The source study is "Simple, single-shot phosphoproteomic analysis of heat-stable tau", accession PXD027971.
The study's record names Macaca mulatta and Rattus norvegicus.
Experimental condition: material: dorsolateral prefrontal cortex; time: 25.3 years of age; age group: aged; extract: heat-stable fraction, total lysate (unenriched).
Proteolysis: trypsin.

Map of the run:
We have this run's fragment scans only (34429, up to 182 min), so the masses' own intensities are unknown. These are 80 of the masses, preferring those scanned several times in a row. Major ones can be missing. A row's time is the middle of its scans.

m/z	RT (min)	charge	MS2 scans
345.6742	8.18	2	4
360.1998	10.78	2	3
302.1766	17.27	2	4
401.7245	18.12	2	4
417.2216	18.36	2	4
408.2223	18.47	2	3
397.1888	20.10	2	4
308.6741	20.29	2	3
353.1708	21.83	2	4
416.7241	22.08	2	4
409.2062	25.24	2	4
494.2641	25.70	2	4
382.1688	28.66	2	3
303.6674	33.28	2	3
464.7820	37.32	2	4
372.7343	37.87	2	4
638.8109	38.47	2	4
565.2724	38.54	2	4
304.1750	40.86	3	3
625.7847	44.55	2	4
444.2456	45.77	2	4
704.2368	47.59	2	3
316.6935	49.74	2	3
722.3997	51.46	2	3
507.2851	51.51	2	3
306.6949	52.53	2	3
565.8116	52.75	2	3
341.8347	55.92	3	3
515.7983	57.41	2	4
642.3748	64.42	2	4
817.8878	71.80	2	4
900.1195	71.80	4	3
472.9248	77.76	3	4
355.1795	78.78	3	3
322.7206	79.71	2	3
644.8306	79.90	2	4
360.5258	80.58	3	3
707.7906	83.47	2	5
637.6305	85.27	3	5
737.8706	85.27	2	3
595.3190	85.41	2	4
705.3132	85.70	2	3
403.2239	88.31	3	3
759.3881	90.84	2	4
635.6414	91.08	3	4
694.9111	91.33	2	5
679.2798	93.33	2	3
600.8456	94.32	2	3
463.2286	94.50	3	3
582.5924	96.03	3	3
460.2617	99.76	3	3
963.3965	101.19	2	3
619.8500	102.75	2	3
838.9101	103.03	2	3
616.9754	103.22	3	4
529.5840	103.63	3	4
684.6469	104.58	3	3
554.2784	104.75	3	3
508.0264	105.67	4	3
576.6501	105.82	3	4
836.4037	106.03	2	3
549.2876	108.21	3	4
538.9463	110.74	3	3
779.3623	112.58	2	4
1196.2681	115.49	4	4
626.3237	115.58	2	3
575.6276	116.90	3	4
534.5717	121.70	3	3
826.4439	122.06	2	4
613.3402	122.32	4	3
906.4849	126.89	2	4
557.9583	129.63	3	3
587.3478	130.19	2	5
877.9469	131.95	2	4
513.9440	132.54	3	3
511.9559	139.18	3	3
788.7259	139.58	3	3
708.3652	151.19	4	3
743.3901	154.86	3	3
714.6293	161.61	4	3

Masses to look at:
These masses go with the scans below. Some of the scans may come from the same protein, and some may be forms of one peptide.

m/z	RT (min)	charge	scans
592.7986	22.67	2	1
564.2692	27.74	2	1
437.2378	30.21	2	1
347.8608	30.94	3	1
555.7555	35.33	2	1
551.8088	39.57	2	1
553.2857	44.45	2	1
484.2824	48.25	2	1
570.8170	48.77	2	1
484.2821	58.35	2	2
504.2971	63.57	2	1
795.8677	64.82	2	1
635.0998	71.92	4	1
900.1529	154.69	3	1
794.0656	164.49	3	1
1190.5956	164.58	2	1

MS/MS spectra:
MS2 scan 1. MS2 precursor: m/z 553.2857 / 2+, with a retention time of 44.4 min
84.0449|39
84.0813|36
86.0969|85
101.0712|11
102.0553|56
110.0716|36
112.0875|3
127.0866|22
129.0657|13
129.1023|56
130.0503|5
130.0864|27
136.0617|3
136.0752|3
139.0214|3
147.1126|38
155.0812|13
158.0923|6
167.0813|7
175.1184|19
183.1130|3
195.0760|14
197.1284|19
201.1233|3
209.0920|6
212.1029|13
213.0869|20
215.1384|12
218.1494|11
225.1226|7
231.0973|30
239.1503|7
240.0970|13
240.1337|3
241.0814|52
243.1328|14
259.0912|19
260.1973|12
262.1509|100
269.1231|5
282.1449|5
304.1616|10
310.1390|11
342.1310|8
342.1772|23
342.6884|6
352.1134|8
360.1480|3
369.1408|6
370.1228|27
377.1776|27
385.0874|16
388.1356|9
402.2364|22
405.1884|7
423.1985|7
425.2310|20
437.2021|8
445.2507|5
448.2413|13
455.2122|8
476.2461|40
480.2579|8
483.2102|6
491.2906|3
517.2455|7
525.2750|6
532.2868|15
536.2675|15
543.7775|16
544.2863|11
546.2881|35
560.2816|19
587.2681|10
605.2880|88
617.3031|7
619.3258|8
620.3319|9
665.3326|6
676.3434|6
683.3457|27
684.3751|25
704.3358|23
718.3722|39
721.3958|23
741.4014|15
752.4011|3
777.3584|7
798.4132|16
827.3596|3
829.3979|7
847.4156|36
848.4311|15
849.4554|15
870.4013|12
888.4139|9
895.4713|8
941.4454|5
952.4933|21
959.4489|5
Possible sequences:
1. [-17.0265]-QPTLHGSPSAK (0.99)
Identified fragments:
| m/z | ion |
|---|---|
| 84.0449 | a1+ |
| 84.0813 | Imm-K-NH3 |
| 86.0969 | Imm-L/I |
| 101.0712 | Imm-Q |
| 110.0716 | Imm-H |
| 129.1023 | y1-H2O+ |
| 130.0864 | y1-NH3+ |
| 147.1126 | y1+ |
| 201.1233 | y2-NH3+ |
| 209.0920 | b2+ |
| 218.1494 | y2+ |
| 282.1449 | a3+ |
| 310.1390 | b3+ |
| 342.1772 | y7++ |
| 402.2364 | y4+ |
| 532.2868 | a5+ |
| 546.2881 | y6+ |
| 560.2816 | b5+ |
| 617.3031 | b6+ |
| 665.3326 | y7-H2O+ |
| 676.3434 | a7+ |
| 683.3457 | y7+ |
| 704.3358 | b7+ |
| 870.4013 | b9-H2O+ |
| 888.4139 | b9+ |
| 941.4454 | b10-H2O+ |
| 959.4489 | b10+ |
Probably mixed in: EEEIEVDSR (2+), giving y1+ 175.1184, b2+ 259.0912, y2+ 262.1509, y3+ 377.1776, b3+ 388.1356, y4+ 476.2461, y5+ 605.2880, y6+ 718.3722, y7+ 847.4156

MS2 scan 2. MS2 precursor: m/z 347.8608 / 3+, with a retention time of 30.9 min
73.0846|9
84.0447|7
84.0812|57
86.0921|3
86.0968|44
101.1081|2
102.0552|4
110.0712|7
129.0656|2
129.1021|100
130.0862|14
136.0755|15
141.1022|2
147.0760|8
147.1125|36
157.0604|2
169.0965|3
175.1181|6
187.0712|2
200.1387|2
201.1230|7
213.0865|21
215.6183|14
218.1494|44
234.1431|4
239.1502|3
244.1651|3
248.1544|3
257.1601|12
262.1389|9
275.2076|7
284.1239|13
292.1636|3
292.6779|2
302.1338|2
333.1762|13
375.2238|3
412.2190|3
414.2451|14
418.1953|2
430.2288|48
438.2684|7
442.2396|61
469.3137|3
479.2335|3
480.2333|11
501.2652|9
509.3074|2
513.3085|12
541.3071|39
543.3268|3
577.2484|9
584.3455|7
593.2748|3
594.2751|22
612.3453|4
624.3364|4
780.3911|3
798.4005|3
Possible sequences:
1. VRGEVAPDAK (0.99)
Identified fragments:
| m/z | ion |
|---|---|
| 84.0447 | Imm-E-H2O |
| 84.0812 | Imm-K-NH3 |
| 101.1081 | Imm-K |
| 102.0552 | Imm-E |
| 129.1021 | y1-H2O+ |
| 130.0862 | y1-NH3+ |
| 147.1125 | y1+ |
| 200.1387 | y2-H2O+ |
| 201.1230 | y2-NH3+ |
| 215.6183 | y4++ |
| 218.1494 | y2+ |
| 239.1502 | b2-NH3+ |
| 284.1239 | internal APD |
| 333.1762 | y3+ |
| 412.2190 | y4-H2O+ |
| 414.2451 | a4+ |
| 430.2288 | y4+ |
| 442.2396 | b4+ |
| 501.2652 | y5+ |
| 541.3071 | b5+ |
| 612.3453 | b6+ |
Probably mixed in: LKSSDAYKK (3+), giving y2+ 275.2076, y3+ 438.2684, y4+ 509.3074, y5+ 624.3364, y7+ 798.4005

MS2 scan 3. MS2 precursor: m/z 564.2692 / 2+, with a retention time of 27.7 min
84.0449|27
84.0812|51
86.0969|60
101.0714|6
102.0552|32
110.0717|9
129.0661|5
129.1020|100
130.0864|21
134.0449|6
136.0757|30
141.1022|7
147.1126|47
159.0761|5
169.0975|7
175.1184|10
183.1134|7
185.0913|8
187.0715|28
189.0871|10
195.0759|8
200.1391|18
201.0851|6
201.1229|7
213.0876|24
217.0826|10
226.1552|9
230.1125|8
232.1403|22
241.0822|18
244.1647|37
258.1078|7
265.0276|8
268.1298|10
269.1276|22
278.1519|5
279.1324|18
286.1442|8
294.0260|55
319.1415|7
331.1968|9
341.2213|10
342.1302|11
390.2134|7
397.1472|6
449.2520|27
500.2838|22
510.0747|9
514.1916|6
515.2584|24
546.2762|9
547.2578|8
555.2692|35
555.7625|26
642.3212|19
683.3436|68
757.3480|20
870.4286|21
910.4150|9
Possible sequences:
1. QELDSSHSPK (0.99)
Identified fragments:
| m/z | ion |
|---|---|
| 84.0449 | Imm-E-H2O |
| 84.0812 | Imm-K-NH3 |
| 86.0969 | Imm-L/I |
| 101.0714 | a1+ |
| 102.0552 | Imm-E |
| 110.0717 | Imm-H |
| 129.1020 | y1-H2O+ |
| 130.0864 | y1-NH3+ |
| 147.1126 | y1+ |
| 226.1552 | y2-H2O+ |
| 230.1125 | a2+ |
| 241.0822 | b2-NH3+ |
| 244.1647 | y2+ |
| 258.1078 | b2+ |
| 331.1968 | y3+ |
| 555.2692 | precursor-H2O++ |
| 555.7625 | precursor-NH3++ |
| 642.3212 | y6+ |
| 757.3480 | y7+ |
| 870.4286 | y8+ |

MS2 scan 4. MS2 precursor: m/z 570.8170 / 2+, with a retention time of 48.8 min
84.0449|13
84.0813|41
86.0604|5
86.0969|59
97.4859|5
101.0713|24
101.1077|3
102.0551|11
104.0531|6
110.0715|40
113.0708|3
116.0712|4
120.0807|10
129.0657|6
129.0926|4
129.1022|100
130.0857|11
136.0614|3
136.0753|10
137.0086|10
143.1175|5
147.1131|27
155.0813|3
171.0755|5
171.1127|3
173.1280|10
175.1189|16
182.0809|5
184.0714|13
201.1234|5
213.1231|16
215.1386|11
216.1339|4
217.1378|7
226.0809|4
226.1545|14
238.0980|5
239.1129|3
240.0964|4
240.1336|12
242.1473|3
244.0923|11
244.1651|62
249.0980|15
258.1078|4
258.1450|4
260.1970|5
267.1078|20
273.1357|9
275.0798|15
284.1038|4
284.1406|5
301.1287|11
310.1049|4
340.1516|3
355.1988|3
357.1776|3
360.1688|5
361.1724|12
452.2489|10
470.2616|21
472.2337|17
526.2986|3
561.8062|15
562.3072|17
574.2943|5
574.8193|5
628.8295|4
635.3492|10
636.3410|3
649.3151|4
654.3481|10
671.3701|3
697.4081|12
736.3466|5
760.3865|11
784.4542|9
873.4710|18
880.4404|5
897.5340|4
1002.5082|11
Possible sequences:
1. QDLSKVPEPK (0.98)
Identified fragments:
| m/z | ion |
|---|---|
| 84.0449 | Imm-E-H2O |
| 84.0813 | Imm-K-NH3 |
| 86.0969 | Imm-L/I |
| 101.0713 | a1+ |
| 101.1077 | Imm-K |
| 102.0551 | Imm-E |
| 129.1022 | y1-H2O+ |
| 130.0857 | y1-NH3+ |
| 147.1131 | y1+ |
| 226.0809 | b2-H2O+ |
| 226.1545 | y2-H2O+ |
| 244.0923 | b2+ |
| 244.1651 | y2+ |
| 340.1516 | b3-NH3+ |
| 355.1988 | y3-H2O+ |
| 357.1776 | b3+ |
| 452.2489 | y4-H2O+ |
| 470.2616 | y4+ |
| 561.8062 | precursor-H2O++ |
| 562.3072 | precursor-NH3++ |
| 654.3481 | b6-NH3+ |
| 671.3701 | b6+ |
| 784.4542 | y7+ |
| 880.4404 | b8-NH3+ |
| 897.5340 | y8+ |

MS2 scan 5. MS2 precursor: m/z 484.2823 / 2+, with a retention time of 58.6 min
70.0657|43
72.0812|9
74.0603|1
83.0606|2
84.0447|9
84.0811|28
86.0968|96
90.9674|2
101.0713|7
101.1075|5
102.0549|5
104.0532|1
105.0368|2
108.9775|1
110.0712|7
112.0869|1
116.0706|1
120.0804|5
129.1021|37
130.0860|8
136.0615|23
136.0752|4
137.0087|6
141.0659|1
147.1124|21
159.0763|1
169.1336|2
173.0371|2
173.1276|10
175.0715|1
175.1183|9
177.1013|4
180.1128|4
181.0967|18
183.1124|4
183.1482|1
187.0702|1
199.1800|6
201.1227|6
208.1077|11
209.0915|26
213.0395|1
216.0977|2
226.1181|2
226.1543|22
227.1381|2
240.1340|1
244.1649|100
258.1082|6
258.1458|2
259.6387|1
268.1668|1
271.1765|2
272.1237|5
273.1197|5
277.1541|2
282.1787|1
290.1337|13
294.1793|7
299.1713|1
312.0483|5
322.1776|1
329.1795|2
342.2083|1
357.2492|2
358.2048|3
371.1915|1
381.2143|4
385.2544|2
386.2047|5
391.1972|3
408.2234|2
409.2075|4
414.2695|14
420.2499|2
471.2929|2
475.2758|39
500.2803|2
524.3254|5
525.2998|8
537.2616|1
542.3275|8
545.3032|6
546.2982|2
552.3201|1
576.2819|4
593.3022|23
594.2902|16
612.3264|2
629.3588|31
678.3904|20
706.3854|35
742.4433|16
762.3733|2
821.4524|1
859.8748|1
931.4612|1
Possible sequences:
1. QPLSQGLPK (0.99)
Identified fragments:
| m/z | ion |
|---|---|
| 70.0657 | Imm-P |
| 84.0447 | Imm-Q-NH3 |
| 84.0811 | Imm-K-NH3 |
| 86.0968 | Imm-L/I |
| 101.0713 | a1+ |
| 101.1075 | Imm-K |
| 129.1021 | y1-H2O+ |
| 130.0860 | y1-NH3+ |
| 147.1124 | y1+ |
| 173.1276 | internal LS-CO |
| 183.1124 | internal LS-H2O |
| 201.1227 | internal LS |
| 208.1077 | b2-H2O+ |
| 209.0915 | b2-NH3+ |
| 216.0977 | internal SQ |
| 226.1181 | b2+ |
| 226.1543 | y2-H2O+ |
| 227.1381 | y2-NH3+ |
| 244.1649 | y2+ |
| 268.1668 | internal GLP |
| 273.1197 | internal SQG |
| 299.1713 | internal QGL |
| 322.1776 | b3-NH3+ |
| 329.1795 | internal LSQ |
| 357.2492 | y3+ |
| 386.2047 | internal LSQG |
| 408.2234 | b4-H2O+ |
| 409.2075 | b4-NH3+ |
| 414.2695 | y4+ |
| 420.2499 | y8++ |
| 475.2758 | precursor-H2O++ |
| 525.2998 | y5-NH3+ |
| 537.2616 | b5-NH3+ |
| 542.3275 | y5+ |
| 593.3022 | b6-H2O+ |
| 594.2902 | b6-NH3+ |
| 629.3588 | y6+ |
| 706.3854 | b7-H2O+ |
| 742.4433 | y7+ |
| 821.4524 | b8+ |

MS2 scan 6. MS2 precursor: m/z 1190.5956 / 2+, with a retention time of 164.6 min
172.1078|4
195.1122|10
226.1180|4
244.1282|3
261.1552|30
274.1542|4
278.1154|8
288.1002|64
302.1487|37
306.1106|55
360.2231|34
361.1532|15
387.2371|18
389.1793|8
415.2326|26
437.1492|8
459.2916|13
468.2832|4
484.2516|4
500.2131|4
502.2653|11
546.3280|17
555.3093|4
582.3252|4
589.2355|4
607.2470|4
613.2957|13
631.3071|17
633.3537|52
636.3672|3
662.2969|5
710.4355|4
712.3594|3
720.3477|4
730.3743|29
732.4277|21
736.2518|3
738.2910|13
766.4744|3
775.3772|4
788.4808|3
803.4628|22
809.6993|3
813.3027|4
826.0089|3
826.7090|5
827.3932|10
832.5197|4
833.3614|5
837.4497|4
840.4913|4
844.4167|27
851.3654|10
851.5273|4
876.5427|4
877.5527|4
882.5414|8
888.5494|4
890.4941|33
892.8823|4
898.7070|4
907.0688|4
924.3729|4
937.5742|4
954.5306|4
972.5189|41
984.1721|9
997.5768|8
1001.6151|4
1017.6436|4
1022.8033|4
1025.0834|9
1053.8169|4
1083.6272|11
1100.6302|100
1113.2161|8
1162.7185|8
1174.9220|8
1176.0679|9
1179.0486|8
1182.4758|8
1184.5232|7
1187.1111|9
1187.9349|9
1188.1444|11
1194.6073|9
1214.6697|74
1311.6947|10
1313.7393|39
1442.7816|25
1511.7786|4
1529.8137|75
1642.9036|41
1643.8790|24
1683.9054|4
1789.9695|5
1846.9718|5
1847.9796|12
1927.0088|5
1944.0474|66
Possible sequences:
1. SSMMPGFLSEVNPLSAVSSVVNK (0.99)
Identified fragments:
| m/z | ion |
|---|---|
| 244.1282 | y2-NH3+ |
| 261.1552 | y2+ |
| 278.1154 | a3+ |
| 288.1002 | b3-H2O+ |
| 302.1487 | internal PGF |
| 306.1106 | b3+ |
| 360.2231 | y3+ |
| 415.2326 | internal PGFL |
| 437.1492 | b4+ |
| 459.2916 | y4+ |
| 468.2832 | internal PLSAV |
| 502.2653 | internal PGFLS |
| 546.3280 | y5+ |
| 555.3093 | internal PLSAVS |
| 631.3071 | internal PGFLSE |
| 633.3537 | y6+ |
| 732.4277 | y7+ |
| 738.2910 | b7+ |
| 803.4628 | y8+ |
| 833.3614 | b8-H2O+ |
| 851.3654 | b8+ |
| 890.4941 | y9+ |
| 972.5189 | y19++ |
| 1100.6302 | y11+ |
| 1214.6697 | y12+ |
| 1313.7393 | y13+ |
| 1442.7816 | y14+ |
| 1529.8137 | y15+ |
| 1642.9036 | y16+ |
| 1789.9695 | y17+ |
| 1846.9718 | y18+ |
| 1927.0088 | y19-NH3+ |
| 1944.0474 | y19+ |

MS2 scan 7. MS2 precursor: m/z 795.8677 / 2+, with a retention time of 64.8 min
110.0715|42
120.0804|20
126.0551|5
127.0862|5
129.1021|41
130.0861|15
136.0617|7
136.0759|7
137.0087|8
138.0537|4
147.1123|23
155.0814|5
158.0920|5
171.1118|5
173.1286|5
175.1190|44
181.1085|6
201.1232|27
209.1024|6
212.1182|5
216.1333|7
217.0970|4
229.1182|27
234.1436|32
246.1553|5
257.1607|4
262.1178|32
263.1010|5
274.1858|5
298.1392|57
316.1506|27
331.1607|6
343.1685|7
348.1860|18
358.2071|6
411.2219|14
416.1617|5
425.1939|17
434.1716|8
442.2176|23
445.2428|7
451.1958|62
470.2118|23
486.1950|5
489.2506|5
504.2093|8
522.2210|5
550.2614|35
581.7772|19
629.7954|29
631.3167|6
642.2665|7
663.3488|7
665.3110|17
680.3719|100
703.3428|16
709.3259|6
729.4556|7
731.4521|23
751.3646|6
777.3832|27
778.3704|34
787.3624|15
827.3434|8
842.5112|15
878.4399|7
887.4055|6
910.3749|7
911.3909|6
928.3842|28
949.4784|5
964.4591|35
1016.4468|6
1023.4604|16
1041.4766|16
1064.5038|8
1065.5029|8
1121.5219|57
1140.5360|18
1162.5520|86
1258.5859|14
Possible sequences:
1. FNAHGDANTIVCNSK (0.99)
Identified fragments:
| m/z | ion |
|---|---|
| 110.0715 | Imm-H |
| 120.0804 | Imm-F |
| 129.1021 | y1-H2O+ |
| 130.0861 | y1-NH3+ |
| 147.1123 | y1+ |
| 181.1085 | internal AH-CO |
| 209.1024 | internal AH |
| 216.1333 | y2-H2O+ |
| 234.1436 | y2+ |
| 262.1178 | b2+ |
| 331.1607 | y3-NH3+ |
| 348.1860 | y3+ |
| 434.1716 | y4-NH3+ |
| 442.2176 | a4+ |
| 451.1958 | y4+ |
| 470.2118 | b4+ |
| 550.2614 | y5+ |
| 629.7954 | y12++ |
| 642.2665 | b6+ |
| 663.3488 | y6+ |
| 665.3110 | y13++ |
| 787.3624 | precursor-NH3++ |
| 827.3434 | b8+ |
| 878.4399 | y8+ |
| 910.3749 | b9-H2O+ |
| 928.3842 | b9+ |
| 949.4784 | y9+ |
| 1023.4604 | b10-H2O+ |
| 1041.4766 | b10+ |
| 1064.5038 | y10+ |
| 1065.5029 | y10+ M+1 |
| 1121.5219 | y11+ |
| 1140.5360 | b11+ |
| 1258.5859 | y12+ |

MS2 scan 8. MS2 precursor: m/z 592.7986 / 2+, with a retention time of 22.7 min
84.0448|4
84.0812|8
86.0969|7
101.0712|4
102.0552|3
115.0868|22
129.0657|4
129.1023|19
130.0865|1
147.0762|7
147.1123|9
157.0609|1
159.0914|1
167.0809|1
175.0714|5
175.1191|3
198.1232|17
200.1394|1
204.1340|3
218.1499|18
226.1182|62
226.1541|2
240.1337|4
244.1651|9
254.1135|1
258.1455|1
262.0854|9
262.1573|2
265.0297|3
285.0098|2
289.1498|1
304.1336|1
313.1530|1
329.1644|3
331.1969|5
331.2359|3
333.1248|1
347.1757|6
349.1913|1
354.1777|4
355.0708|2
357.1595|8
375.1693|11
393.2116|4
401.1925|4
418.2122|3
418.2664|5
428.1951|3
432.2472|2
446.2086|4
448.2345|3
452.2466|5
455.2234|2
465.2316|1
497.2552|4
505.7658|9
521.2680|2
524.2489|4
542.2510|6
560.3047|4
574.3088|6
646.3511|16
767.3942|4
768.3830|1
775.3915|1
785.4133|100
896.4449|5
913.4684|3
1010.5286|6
Possible sequences:
1. SSPQPQQTSPK (0.99)
Identified fragments:
| m/z | ion |
|---|---|
| 84.0448 | Imm-Q-NH3 |
| 84.0812 | Imm-K-NH3 |
| 101.0712 | Imm-Q |
| 129.1023 | y1-H2O+ |
| 130.0865 | y1-NH3+ |
| 147.0762 | a2+ |
| 147.1123 | y1+ |
| 157.0609 | b2-H2O+ |
| 175.0714 | b2+ |
| 226.1541 | y2-H2O+ |
| 244.1651 | y2+ |
| 254.1135 | b3-H2O+ |
| 313.1530 | internal SPQ |
| 331.1969 | y3+ |
| 354.1777 | internal QPQ |
| 393.2116 | y7++ |
| 432.2472 | y4+ |
| 448.2345 | y8-H2O++ |
| 455.2234 | internal PQQT |
| 497.2552 | y9-NH3++ |
| 505.7658 | y9++ |
| 560.3047 | y5+ |
| 767.3942 | y7-H2O+ |
| 768.3830 | y7-NH3+ |
| 785.4133 | y7+ |
| 896.4449 | y8-NH3+ |
| 913.4684 | y8+ |
| 1010.5286 | y9+ |

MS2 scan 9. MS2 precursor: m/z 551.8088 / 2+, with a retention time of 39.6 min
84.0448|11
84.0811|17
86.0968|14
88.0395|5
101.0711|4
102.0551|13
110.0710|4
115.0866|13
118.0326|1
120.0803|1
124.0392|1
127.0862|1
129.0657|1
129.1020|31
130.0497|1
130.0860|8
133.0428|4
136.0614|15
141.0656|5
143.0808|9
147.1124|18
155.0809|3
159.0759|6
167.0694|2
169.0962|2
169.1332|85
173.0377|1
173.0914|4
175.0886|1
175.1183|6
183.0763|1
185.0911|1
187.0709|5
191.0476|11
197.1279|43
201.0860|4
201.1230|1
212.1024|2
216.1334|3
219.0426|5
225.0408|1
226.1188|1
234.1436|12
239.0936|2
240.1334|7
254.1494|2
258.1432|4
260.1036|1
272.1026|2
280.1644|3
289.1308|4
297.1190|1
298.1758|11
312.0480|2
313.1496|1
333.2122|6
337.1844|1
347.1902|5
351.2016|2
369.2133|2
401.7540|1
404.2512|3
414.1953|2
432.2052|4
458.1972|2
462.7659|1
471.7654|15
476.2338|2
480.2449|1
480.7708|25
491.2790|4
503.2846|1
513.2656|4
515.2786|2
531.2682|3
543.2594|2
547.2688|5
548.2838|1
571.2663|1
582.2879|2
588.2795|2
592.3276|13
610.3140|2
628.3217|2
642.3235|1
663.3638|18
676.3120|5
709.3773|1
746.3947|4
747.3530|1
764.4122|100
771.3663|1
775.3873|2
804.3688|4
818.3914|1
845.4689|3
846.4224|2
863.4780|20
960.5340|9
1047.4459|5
Possible sequences:
1. AAPVTATSAVSK (0.99)
Identified fragments:
| m/z | ion |
|---|---|
| 84.0811 | Imm-K-NH3 |
| 115.0866 | a2+ |
| 129.1020 | y1-H2O+ |
| 130.0860 | y1-NH3+ |
| 141.0656 | internal SA-H2O |
| 143.0808 | b2+ |
| 147.1124 | y1+ |
| 155.0809 | internal TA-H2O |
| 159.0759 | internal SA |
| 169.0962 | internal AP |
| 169.1332 | internal PV-CO |
| 173.0914 | internal TA |
| 197.1279 | internal PV |
| 201.1230 | internal VT |
| 216.1334 | y2-H2O+ |
| 234.1436 | y2+ |
| 240.1334 | b3+ |
| 258.1432 | internal SAV |
| 280.1644 | internal PVT-H2O |
| 298.1758 | internal PVT |
| 333.2122 | y3+ |
| 369.2133 | internal APVT |
| 404.2512 | y4+ |
| 471.7654 | y10-H2O++ |
| 480.7708 | y10++ |
| 491.2790 | y5+ |
| 592.3276 | y6+ |
| 663.3638 | y7+ |
| 746.3947 | y8-H2O+ |
| 764.4122 | y8+ |
| 845.4689 | y9-H2O+ |
| 863.4780 | y9+ |
| 960.5340 | y10+ |

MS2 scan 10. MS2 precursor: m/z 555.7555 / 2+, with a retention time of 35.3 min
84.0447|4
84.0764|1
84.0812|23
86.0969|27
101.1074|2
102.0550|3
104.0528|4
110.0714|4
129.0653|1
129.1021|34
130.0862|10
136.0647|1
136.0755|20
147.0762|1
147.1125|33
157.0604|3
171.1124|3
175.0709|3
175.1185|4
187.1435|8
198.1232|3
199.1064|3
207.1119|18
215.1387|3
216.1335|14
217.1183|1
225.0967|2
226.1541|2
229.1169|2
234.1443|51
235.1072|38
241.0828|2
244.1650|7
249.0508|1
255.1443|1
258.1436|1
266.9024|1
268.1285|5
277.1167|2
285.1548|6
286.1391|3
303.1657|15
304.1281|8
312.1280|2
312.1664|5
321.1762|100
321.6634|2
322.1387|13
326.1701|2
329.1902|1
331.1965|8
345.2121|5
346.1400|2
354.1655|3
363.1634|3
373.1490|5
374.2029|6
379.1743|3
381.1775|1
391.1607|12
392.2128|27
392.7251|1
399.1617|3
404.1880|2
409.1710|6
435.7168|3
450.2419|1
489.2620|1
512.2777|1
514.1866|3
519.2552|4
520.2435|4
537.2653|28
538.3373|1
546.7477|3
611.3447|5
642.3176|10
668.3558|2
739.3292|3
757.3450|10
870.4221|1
Compared with scan 3, this peptide measures about 17.03 Da lighter. The peaks in common include scan 3's y1+, y2+, y3+, y6+, y7+ and y8+. Shifted by that mass: scan 3's b2+ to 241.0828.
Possible sequences:
1. [-17.0265]-QELDSSHSPK (0.99)
Identified fragments:
| m/z | ion |
|---|---|
| 84.0447 | a1+ |
| 84.0812 | Imm-K-NH3 |
| 86.0969 | Imm-L/I |
| 101.1074 | Imm-K |
| 102.0550 | Imm-E |
| 110.0714 | Imm-H |
| 129.1021 | y1-H2O+ |
| 130.0862 | y1-NH3+ |
| 147.1125 | y1+ |
| 226.1541 | y2-H2O+ |
| 241.0828 | b2+ |
| 244.1650 | y2+ |
| 321.6634 | y6++ |
| 326.1701 | a3+ |
| 331.1965 | y3+ |
| 354.1655 | b3+ |
| 379.1743 | y7++ |
| 435.7168 | y8++ |
| 450.2419 | y4-H2O+ |
| 546.7477 | precursor-H2O++ |
| 642.3176 | y6+ |
| 739.3292 | y7-H2O+ |
| 757.3450 | y7+ |
| 870.4221 | y8+ |

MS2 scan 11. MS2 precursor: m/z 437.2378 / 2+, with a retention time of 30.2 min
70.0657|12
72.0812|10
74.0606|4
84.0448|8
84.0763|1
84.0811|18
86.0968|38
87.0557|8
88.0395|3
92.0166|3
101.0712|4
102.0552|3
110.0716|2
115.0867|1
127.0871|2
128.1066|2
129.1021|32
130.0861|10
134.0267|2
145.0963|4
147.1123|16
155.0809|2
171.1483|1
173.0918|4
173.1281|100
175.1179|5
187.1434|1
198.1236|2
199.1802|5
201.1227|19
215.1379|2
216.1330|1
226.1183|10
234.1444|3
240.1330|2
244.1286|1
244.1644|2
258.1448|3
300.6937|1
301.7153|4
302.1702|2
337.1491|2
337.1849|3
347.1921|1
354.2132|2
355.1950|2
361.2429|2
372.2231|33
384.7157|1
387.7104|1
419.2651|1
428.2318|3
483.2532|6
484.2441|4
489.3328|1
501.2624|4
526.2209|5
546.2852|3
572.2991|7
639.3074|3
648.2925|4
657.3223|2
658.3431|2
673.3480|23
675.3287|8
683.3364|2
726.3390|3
Possible sequences:
1. SLTAEPQK (0.99)
Identified fragments:
| m/z | ion |
|---|---|
| 70.0657 | Imm-P |
| 74.0606 | Imm-T |
| 84.0448 | Imm-E-H2O |
| 84.0811 | Imm-K-NH3 |
| 86.0968 | Imm-L/I |
| 101.0712 | Imm-Q |
| 102.0552 | Imm-E |
| 129.1021 | y1-H2O+ |
| 130.0861 | y1-NH3+ |
| 145.0963 | internal TA-CO |
| 147.1123 | y1+ |
| 155.0809 | internal TA-H2O |
| 173.0918 | internal TA |
| 173.1281 | a2+ |
| 187.1434 | internal LT-CO |
| 198.1236 | internal PQ-CO |
| 201.1227 | b2+ |
| 215.1379 | internal LT |
| 226.1183 | internal PQ |
| 258.1448 | y2-NH3+ |
| 302.1702 | b3+ |
| 354.2132 | y3-H2O+ |
| 355.1950 | b4-H2O+ |
| 372.2231 | y3+ |
| 384.7157 | y7-H2O++ |
| 428.2318 | precursor-H2O++ |
| 483.2532 | y4-H2O+ |
| 501.2624 | y4+ |
| 572.2991 | y5+ |
| 673.3480 | y6+ |

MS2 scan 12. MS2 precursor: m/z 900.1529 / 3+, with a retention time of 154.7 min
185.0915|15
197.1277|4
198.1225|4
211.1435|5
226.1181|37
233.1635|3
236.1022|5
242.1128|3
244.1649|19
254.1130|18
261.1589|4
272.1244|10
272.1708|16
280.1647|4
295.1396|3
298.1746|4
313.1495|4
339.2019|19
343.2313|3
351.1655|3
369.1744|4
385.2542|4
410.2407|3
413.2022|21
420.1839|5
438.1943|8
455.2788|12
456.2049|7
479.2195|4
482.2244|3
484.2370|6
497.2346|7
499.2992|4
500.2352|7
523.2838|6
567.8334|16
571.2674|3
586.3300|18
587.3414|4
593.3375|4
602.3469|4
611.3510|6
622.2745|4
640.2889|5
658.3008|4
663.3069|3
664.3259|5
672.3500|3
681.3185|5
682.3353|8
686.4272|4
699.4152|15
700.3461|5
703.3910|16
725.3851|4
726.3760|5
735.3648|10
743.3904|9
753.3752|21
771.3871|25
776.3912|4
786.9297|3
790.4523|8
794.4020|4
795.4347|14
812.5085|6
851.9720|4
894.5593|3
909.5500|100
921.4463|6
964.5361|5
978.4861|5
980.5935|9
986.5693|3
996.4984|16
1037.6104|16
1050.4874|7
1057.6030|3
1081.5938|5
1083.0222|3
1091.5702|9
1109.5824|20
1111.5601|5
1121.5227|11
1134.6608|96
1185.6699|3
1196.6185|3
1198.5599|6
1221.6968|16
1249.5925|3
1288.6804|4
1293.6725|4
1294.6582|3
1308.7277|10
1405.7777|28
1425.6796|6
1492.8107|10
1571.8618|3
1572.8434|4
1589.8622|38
Possible sequences: unknown

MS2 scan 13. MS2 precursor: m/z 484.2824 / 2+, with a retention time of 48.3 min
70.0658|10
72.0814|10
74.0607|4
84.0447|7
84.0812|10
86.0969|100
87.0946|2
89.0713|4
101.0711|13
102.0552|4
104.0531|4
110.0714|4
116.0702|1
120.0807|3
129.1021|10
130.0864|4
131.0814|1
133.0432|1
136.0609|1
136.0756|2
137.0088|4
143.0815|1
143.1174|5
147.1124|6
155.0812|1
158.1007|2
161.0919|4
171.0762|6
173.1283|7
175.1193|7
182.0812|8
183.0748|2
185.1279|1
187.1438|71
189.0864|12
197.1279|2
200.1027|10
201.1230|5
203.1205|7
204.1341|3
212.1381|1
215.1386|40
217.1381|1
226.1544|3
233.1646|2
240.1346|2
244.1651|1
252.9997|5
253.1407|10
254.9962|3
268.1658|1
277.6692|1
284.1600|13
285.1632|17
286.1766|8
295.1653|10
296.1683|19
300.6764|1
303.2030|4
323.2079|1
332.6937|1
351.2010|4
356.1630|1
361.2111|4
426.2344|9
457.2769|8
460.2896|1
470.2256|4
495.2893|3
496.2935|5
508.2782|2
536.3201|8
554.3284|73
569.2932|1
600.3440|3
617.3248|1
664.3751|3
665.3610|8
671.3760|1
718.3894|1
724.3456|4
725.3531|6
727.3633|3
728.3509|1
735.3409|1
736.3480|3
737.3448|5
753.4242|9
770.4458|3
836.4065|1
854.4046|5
Possible sequences:
1. TLAQPPGVGK (0.99)
Identified fragments:
| m/z | ion |
|---|---|
| 70.0658 | Imm-P |
| 72.0814 | Imm-V |
| 74.0607 | a1+ |
| 84.0447 | Imm-Q-NH3 |
| 84.0812 | Imm-K-NH3 |
| 86.0969 | Imm-L/I |
| 101.0711 | Imm-Q |
| 129.1021 | y1-H2O+ |
| 130.0864 | y1-NH3+ |
| 147.1124 | y1+ |
| 155.0812 | internal PG |
| 185.1279 | internal LA |
| 187.1438 | a2+ |
| 197.1279 | b2-H2O+ |
| 200.1027 | internal AQ |
| 204.1341 | y2+ |
| 215.1386 | b2+ |
| 268.1658 | b3-H2O+ |
| 277.6692 | y6++ |
| 286.1766 | b3+ |
| 303.2030 | y3+ |
| 351.2010 | internal PPGV |
| 457.2769 | y5+ |
| 554.3284 | y6+ |
| 665.3610 | b7+ |
| 753.4242 | y8+ |

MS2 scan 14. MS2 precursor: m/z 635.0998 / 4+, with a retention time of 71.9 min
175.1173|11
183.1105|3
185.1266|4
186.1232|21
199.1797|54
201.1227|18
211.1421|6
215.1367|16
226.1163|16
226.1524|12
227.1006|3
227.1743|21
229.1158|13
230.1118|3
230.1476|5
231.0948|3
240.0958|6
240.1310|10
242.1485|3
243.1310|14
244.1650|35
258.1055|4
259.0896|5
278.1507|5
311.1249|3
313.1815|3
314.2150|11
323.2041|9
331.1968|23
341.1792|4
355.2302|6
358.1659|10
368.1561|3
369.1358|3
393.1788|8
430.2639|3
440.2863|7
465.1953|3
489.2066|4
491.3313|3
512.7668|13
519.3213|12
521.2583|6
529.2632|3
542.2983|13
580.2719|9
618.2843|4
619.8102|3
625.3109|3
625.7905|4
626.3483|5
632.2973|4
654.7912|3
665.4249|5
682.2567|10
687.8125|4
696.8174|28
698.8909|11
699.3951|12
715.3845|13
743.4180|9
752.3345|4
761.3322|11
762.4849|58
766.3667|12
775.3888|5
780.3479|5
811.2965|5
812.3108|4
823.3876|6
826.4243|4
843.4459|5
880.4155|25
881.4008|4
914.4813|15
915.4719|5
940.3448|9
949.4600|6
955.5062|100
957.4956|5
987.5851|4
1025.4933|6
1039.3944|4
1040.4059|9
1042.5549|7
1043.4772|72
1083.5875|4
Possible sequences:
1. EQEKPEGITKPPSQPQPPKPVPK picked at isotope +1 (0.90)
Identified fragments:
| m/z | ion |
|---|---|
| 226.1524 | y2-H2O+ |
| 230.1118 | a2+ |
| 240.0958 | b2-H2O+ |
| 244.1650 | y2+ |
| 258.1055 | b2+ |
| 369.1358 | b3-H2O+ |
| 440.2863 | y4+ |
| 665.4249 | y6+ |
| 698.8909 | y13++ |
| 699.3951 | y13++ M+1 |
| 762.4849 | y7+ |
| 775.3888 | b14++ |
| 780.3479 | b7-H2O+ |
| 987.5851 | y9+ |

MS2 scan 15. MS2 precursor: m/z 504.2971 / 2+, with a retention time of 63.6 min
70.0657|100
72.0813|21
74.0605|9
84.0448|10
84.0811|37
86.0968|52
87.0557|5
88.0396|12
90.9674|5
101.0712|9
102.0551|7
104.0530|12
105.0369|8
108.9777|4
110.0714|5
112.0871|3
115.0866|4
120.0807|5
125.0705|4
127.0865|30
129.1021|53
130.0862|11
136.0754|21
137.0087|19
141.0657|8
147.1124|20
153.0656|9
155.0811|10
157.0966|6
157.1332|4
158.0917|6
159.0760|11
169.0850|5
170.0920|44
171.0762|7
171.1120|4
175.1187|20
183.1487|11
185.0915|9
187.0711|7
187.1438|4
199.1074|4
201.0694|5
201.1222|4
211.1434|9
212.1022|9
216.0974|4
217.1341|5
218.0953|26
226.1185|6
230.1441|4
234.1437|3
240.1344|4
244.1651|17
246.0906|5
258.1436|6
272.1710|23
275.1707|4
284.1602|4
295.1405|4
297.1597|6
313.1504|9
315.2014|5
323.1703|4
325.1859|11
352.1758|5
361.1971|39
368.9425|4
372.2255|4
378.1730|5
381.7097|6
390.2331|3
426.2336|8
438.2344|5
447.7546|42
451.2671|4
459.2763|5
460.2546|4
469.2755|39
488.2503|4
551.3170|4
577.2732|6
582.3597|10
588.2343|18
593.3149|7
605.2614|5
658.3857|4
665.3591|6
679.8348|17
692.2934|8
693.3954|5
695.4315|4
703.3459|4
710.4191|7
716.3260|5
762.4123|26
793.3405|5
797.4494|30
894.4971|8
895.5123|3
Possible sequences:
1. LPSQLPGPAK (0.99)
Identified fragments:
| m/z | ion |
|---|---|
| 70.0657 | Imm-P |
| 84.0448 | Imm-Q-NH3 |
| 84.0811 | Imm-K-NH3 |
| 86.0968 | Imm-L/I |
| 101.0712 | Imm-Q |
| 129.1021 | y1-H2O+ |
| 130.0862 | y1-NH3+ |
| 147.1124 | y1+ |
| 183.1487 | a2+ |
| 201.1222 | y2-NH3+ |
| 211.1434 | b2+ |
| 226.1185 | internal GPA |
| 295.1405 | internal PSQ-H2O |
| 313.1504 | internal PSQ |
| 315.2014 | y3+ |
| 323.1703 | internal PGPA |
| 372.2255 | y4+ |
| 426.2336 | b4+ |
| 447.7546 | y9++ |
| 469.2755 | y5+ |
| 582.3597 | y6+ |
| 693.3954 | b7+ |
| 710.4191 | y7+ |
| 797.4494 | y8+ |
| 894.4971 | y9+ |

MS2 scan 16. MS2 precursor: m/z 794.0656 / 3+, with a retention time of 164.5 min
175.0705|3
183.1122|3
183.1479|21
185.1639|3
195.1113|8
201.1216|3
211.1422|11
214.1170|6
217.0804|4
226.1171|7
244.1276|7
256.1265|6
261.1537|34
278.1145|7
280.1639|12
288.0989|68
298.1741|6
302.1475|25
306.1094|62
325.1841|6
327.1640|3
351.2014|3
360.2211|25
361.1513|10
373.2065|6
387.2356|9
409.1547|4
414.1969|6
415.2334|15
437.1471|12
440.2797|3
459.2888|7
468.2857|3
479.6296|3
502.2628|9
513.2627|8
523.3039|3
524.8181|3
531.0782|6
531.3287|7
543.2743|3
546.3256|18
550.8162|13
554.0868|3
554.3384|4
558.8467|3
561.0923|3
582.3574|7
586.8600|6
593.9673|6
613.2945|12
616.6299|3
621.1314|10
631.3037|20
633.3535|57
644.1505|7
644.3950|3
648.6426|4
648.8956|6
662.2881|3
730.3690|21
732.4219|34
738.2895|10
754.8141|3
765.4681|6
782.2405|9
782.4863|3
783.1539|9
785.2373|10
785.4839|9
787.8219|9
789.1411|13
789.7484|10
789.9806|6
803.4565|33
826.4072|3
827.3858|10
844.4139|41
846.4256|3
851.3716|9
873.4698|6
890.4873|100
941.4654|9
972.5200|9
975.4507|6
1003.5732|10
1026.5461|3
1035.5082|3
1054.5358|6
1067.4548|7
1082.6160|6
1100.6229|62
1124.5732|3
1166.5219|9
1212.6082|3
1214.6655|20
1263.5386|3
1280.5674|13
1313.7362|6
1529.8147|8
The same neutral mass as scan 6, in a different charge state and at about the same time. Recurring here: scan 6's y7+, y8+, y9+, y11+, y12+, y13+, y15+ and y19++.
Possible sequences:
1. SSMMPGFLSEVNPLSAVSSVVNK (0.99)
Identified fragments:
| m/z | ion |
|---|---|
| 175.0705 | b2+ |
| 183.1122 | internal LS-H2O |
| 183.1479 | internal PL-CO |
| 201.1216 | internal LS |
| 211.1422 | internal PL |
| 214.1170 | internal VN |
| 217.0804 | internal SE |
| 244.1276 | y2-NH3+ |
| 261.1537 | y2+ |
| 278.1145 | a3+ |
| 280.1639 | internal PLS-H2O |
| 288.0989 | b3-H2O+ |
| 298.1741 | internal PLS |
| 302.1475 | internal PGF |
| 306.1094 | b3+ |
| 325.1841 | internal NPL |
| 360.2211 | y3+ |
| 373.2065 | internal VSSV |
| 409.1547 | a4+ |
| 415.2334 | internal PGFL |
| 437.1471 | b4+ |
| 459.2888 | y4+ |
| 502.2628 | internal PGFLS |
| 546.3256 | y5+ |
| 550.8162 | y11++ |
| 631.3037 | internal PGFLSE |
| 633.3535 | y6+ |
| 732.4219 | y7+ |
| 738.2895 | b7+ |
| 803.4565 | y8+ |
| 851.3716 | b8+ |
| 873.4698 | y9-NH3+ |
| 890.4873 | y9+ |
| 972.5200 | y19++ |
| 1003.5732 | y10+ |
| 1067.4548 | b10+ |
| 1082.6160 | y11-H2O+ |
| 1100.6229 | y11+ |
| 1166.5219 | b11+ |
| 1214.6655 | y12+ |
| 1263.5386 | b12-NH3+ |
| 1280.5674 | b12+ |
| 1313.7362 | y13+ |
| 1529.8147 | y15+ |

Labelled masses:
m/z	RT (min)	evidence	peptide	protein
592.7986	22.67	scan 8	SSPQPQQTSPK	PCLO
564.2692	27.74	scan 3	QELDSSHSPK	PCLO
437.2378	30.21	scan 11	SLTAEPQK	PCLO
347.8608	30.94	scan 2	VRGEVAPDAK	LGALS1
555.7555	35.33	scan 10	[-17.0265]-QELDSSHSPK	PCLO
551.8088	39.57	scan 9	AAPVTATSAVSK	PCLO
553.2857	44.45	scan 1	[-17.0265]-QPTLHGSPSAK	PCLO
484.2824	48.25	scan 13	TLAQPPGVGK	PCLO
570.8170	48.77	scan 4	QDLSKVPEPK	PCLO
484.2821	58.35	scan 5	QPLSQGLPK	PCLO
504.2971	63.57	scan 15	LPSQLPGPAK	PCLO
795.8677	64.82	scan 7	FNAHGDANTIVCNSK	LGALS1
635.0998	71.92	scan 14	EQEKPEGITKPPSQPQPPKPVPK picked at isotope +1	PCLO
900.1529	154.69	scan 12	unassigned	-
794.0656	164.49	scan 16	SSMMPGFLSEVNPLSAVSSVVNK	PCLO
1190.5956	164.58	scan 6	SSMMPGFLSEVNPLSAVSSVVNK	PCLO

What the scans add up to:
- Scans 1, 3, 4, 5, 6, 8, 9, 10, 11, 13, 14, 15 and 16: 11 peptides of Protein piccolo (PCLO, F7HKA9). These scans cover residues 85-94, 150-172, 199-221, 390-399, 469-478, 558-566, 643-665, 672-681, 688-698 and 1013-1020 of its 5181 residues.
- Scans 2 and 7: 2 peptides of Galectin (LGALS1, B6CBS7). These scans cover residues 20-29 and 50-64 of its 135 residues.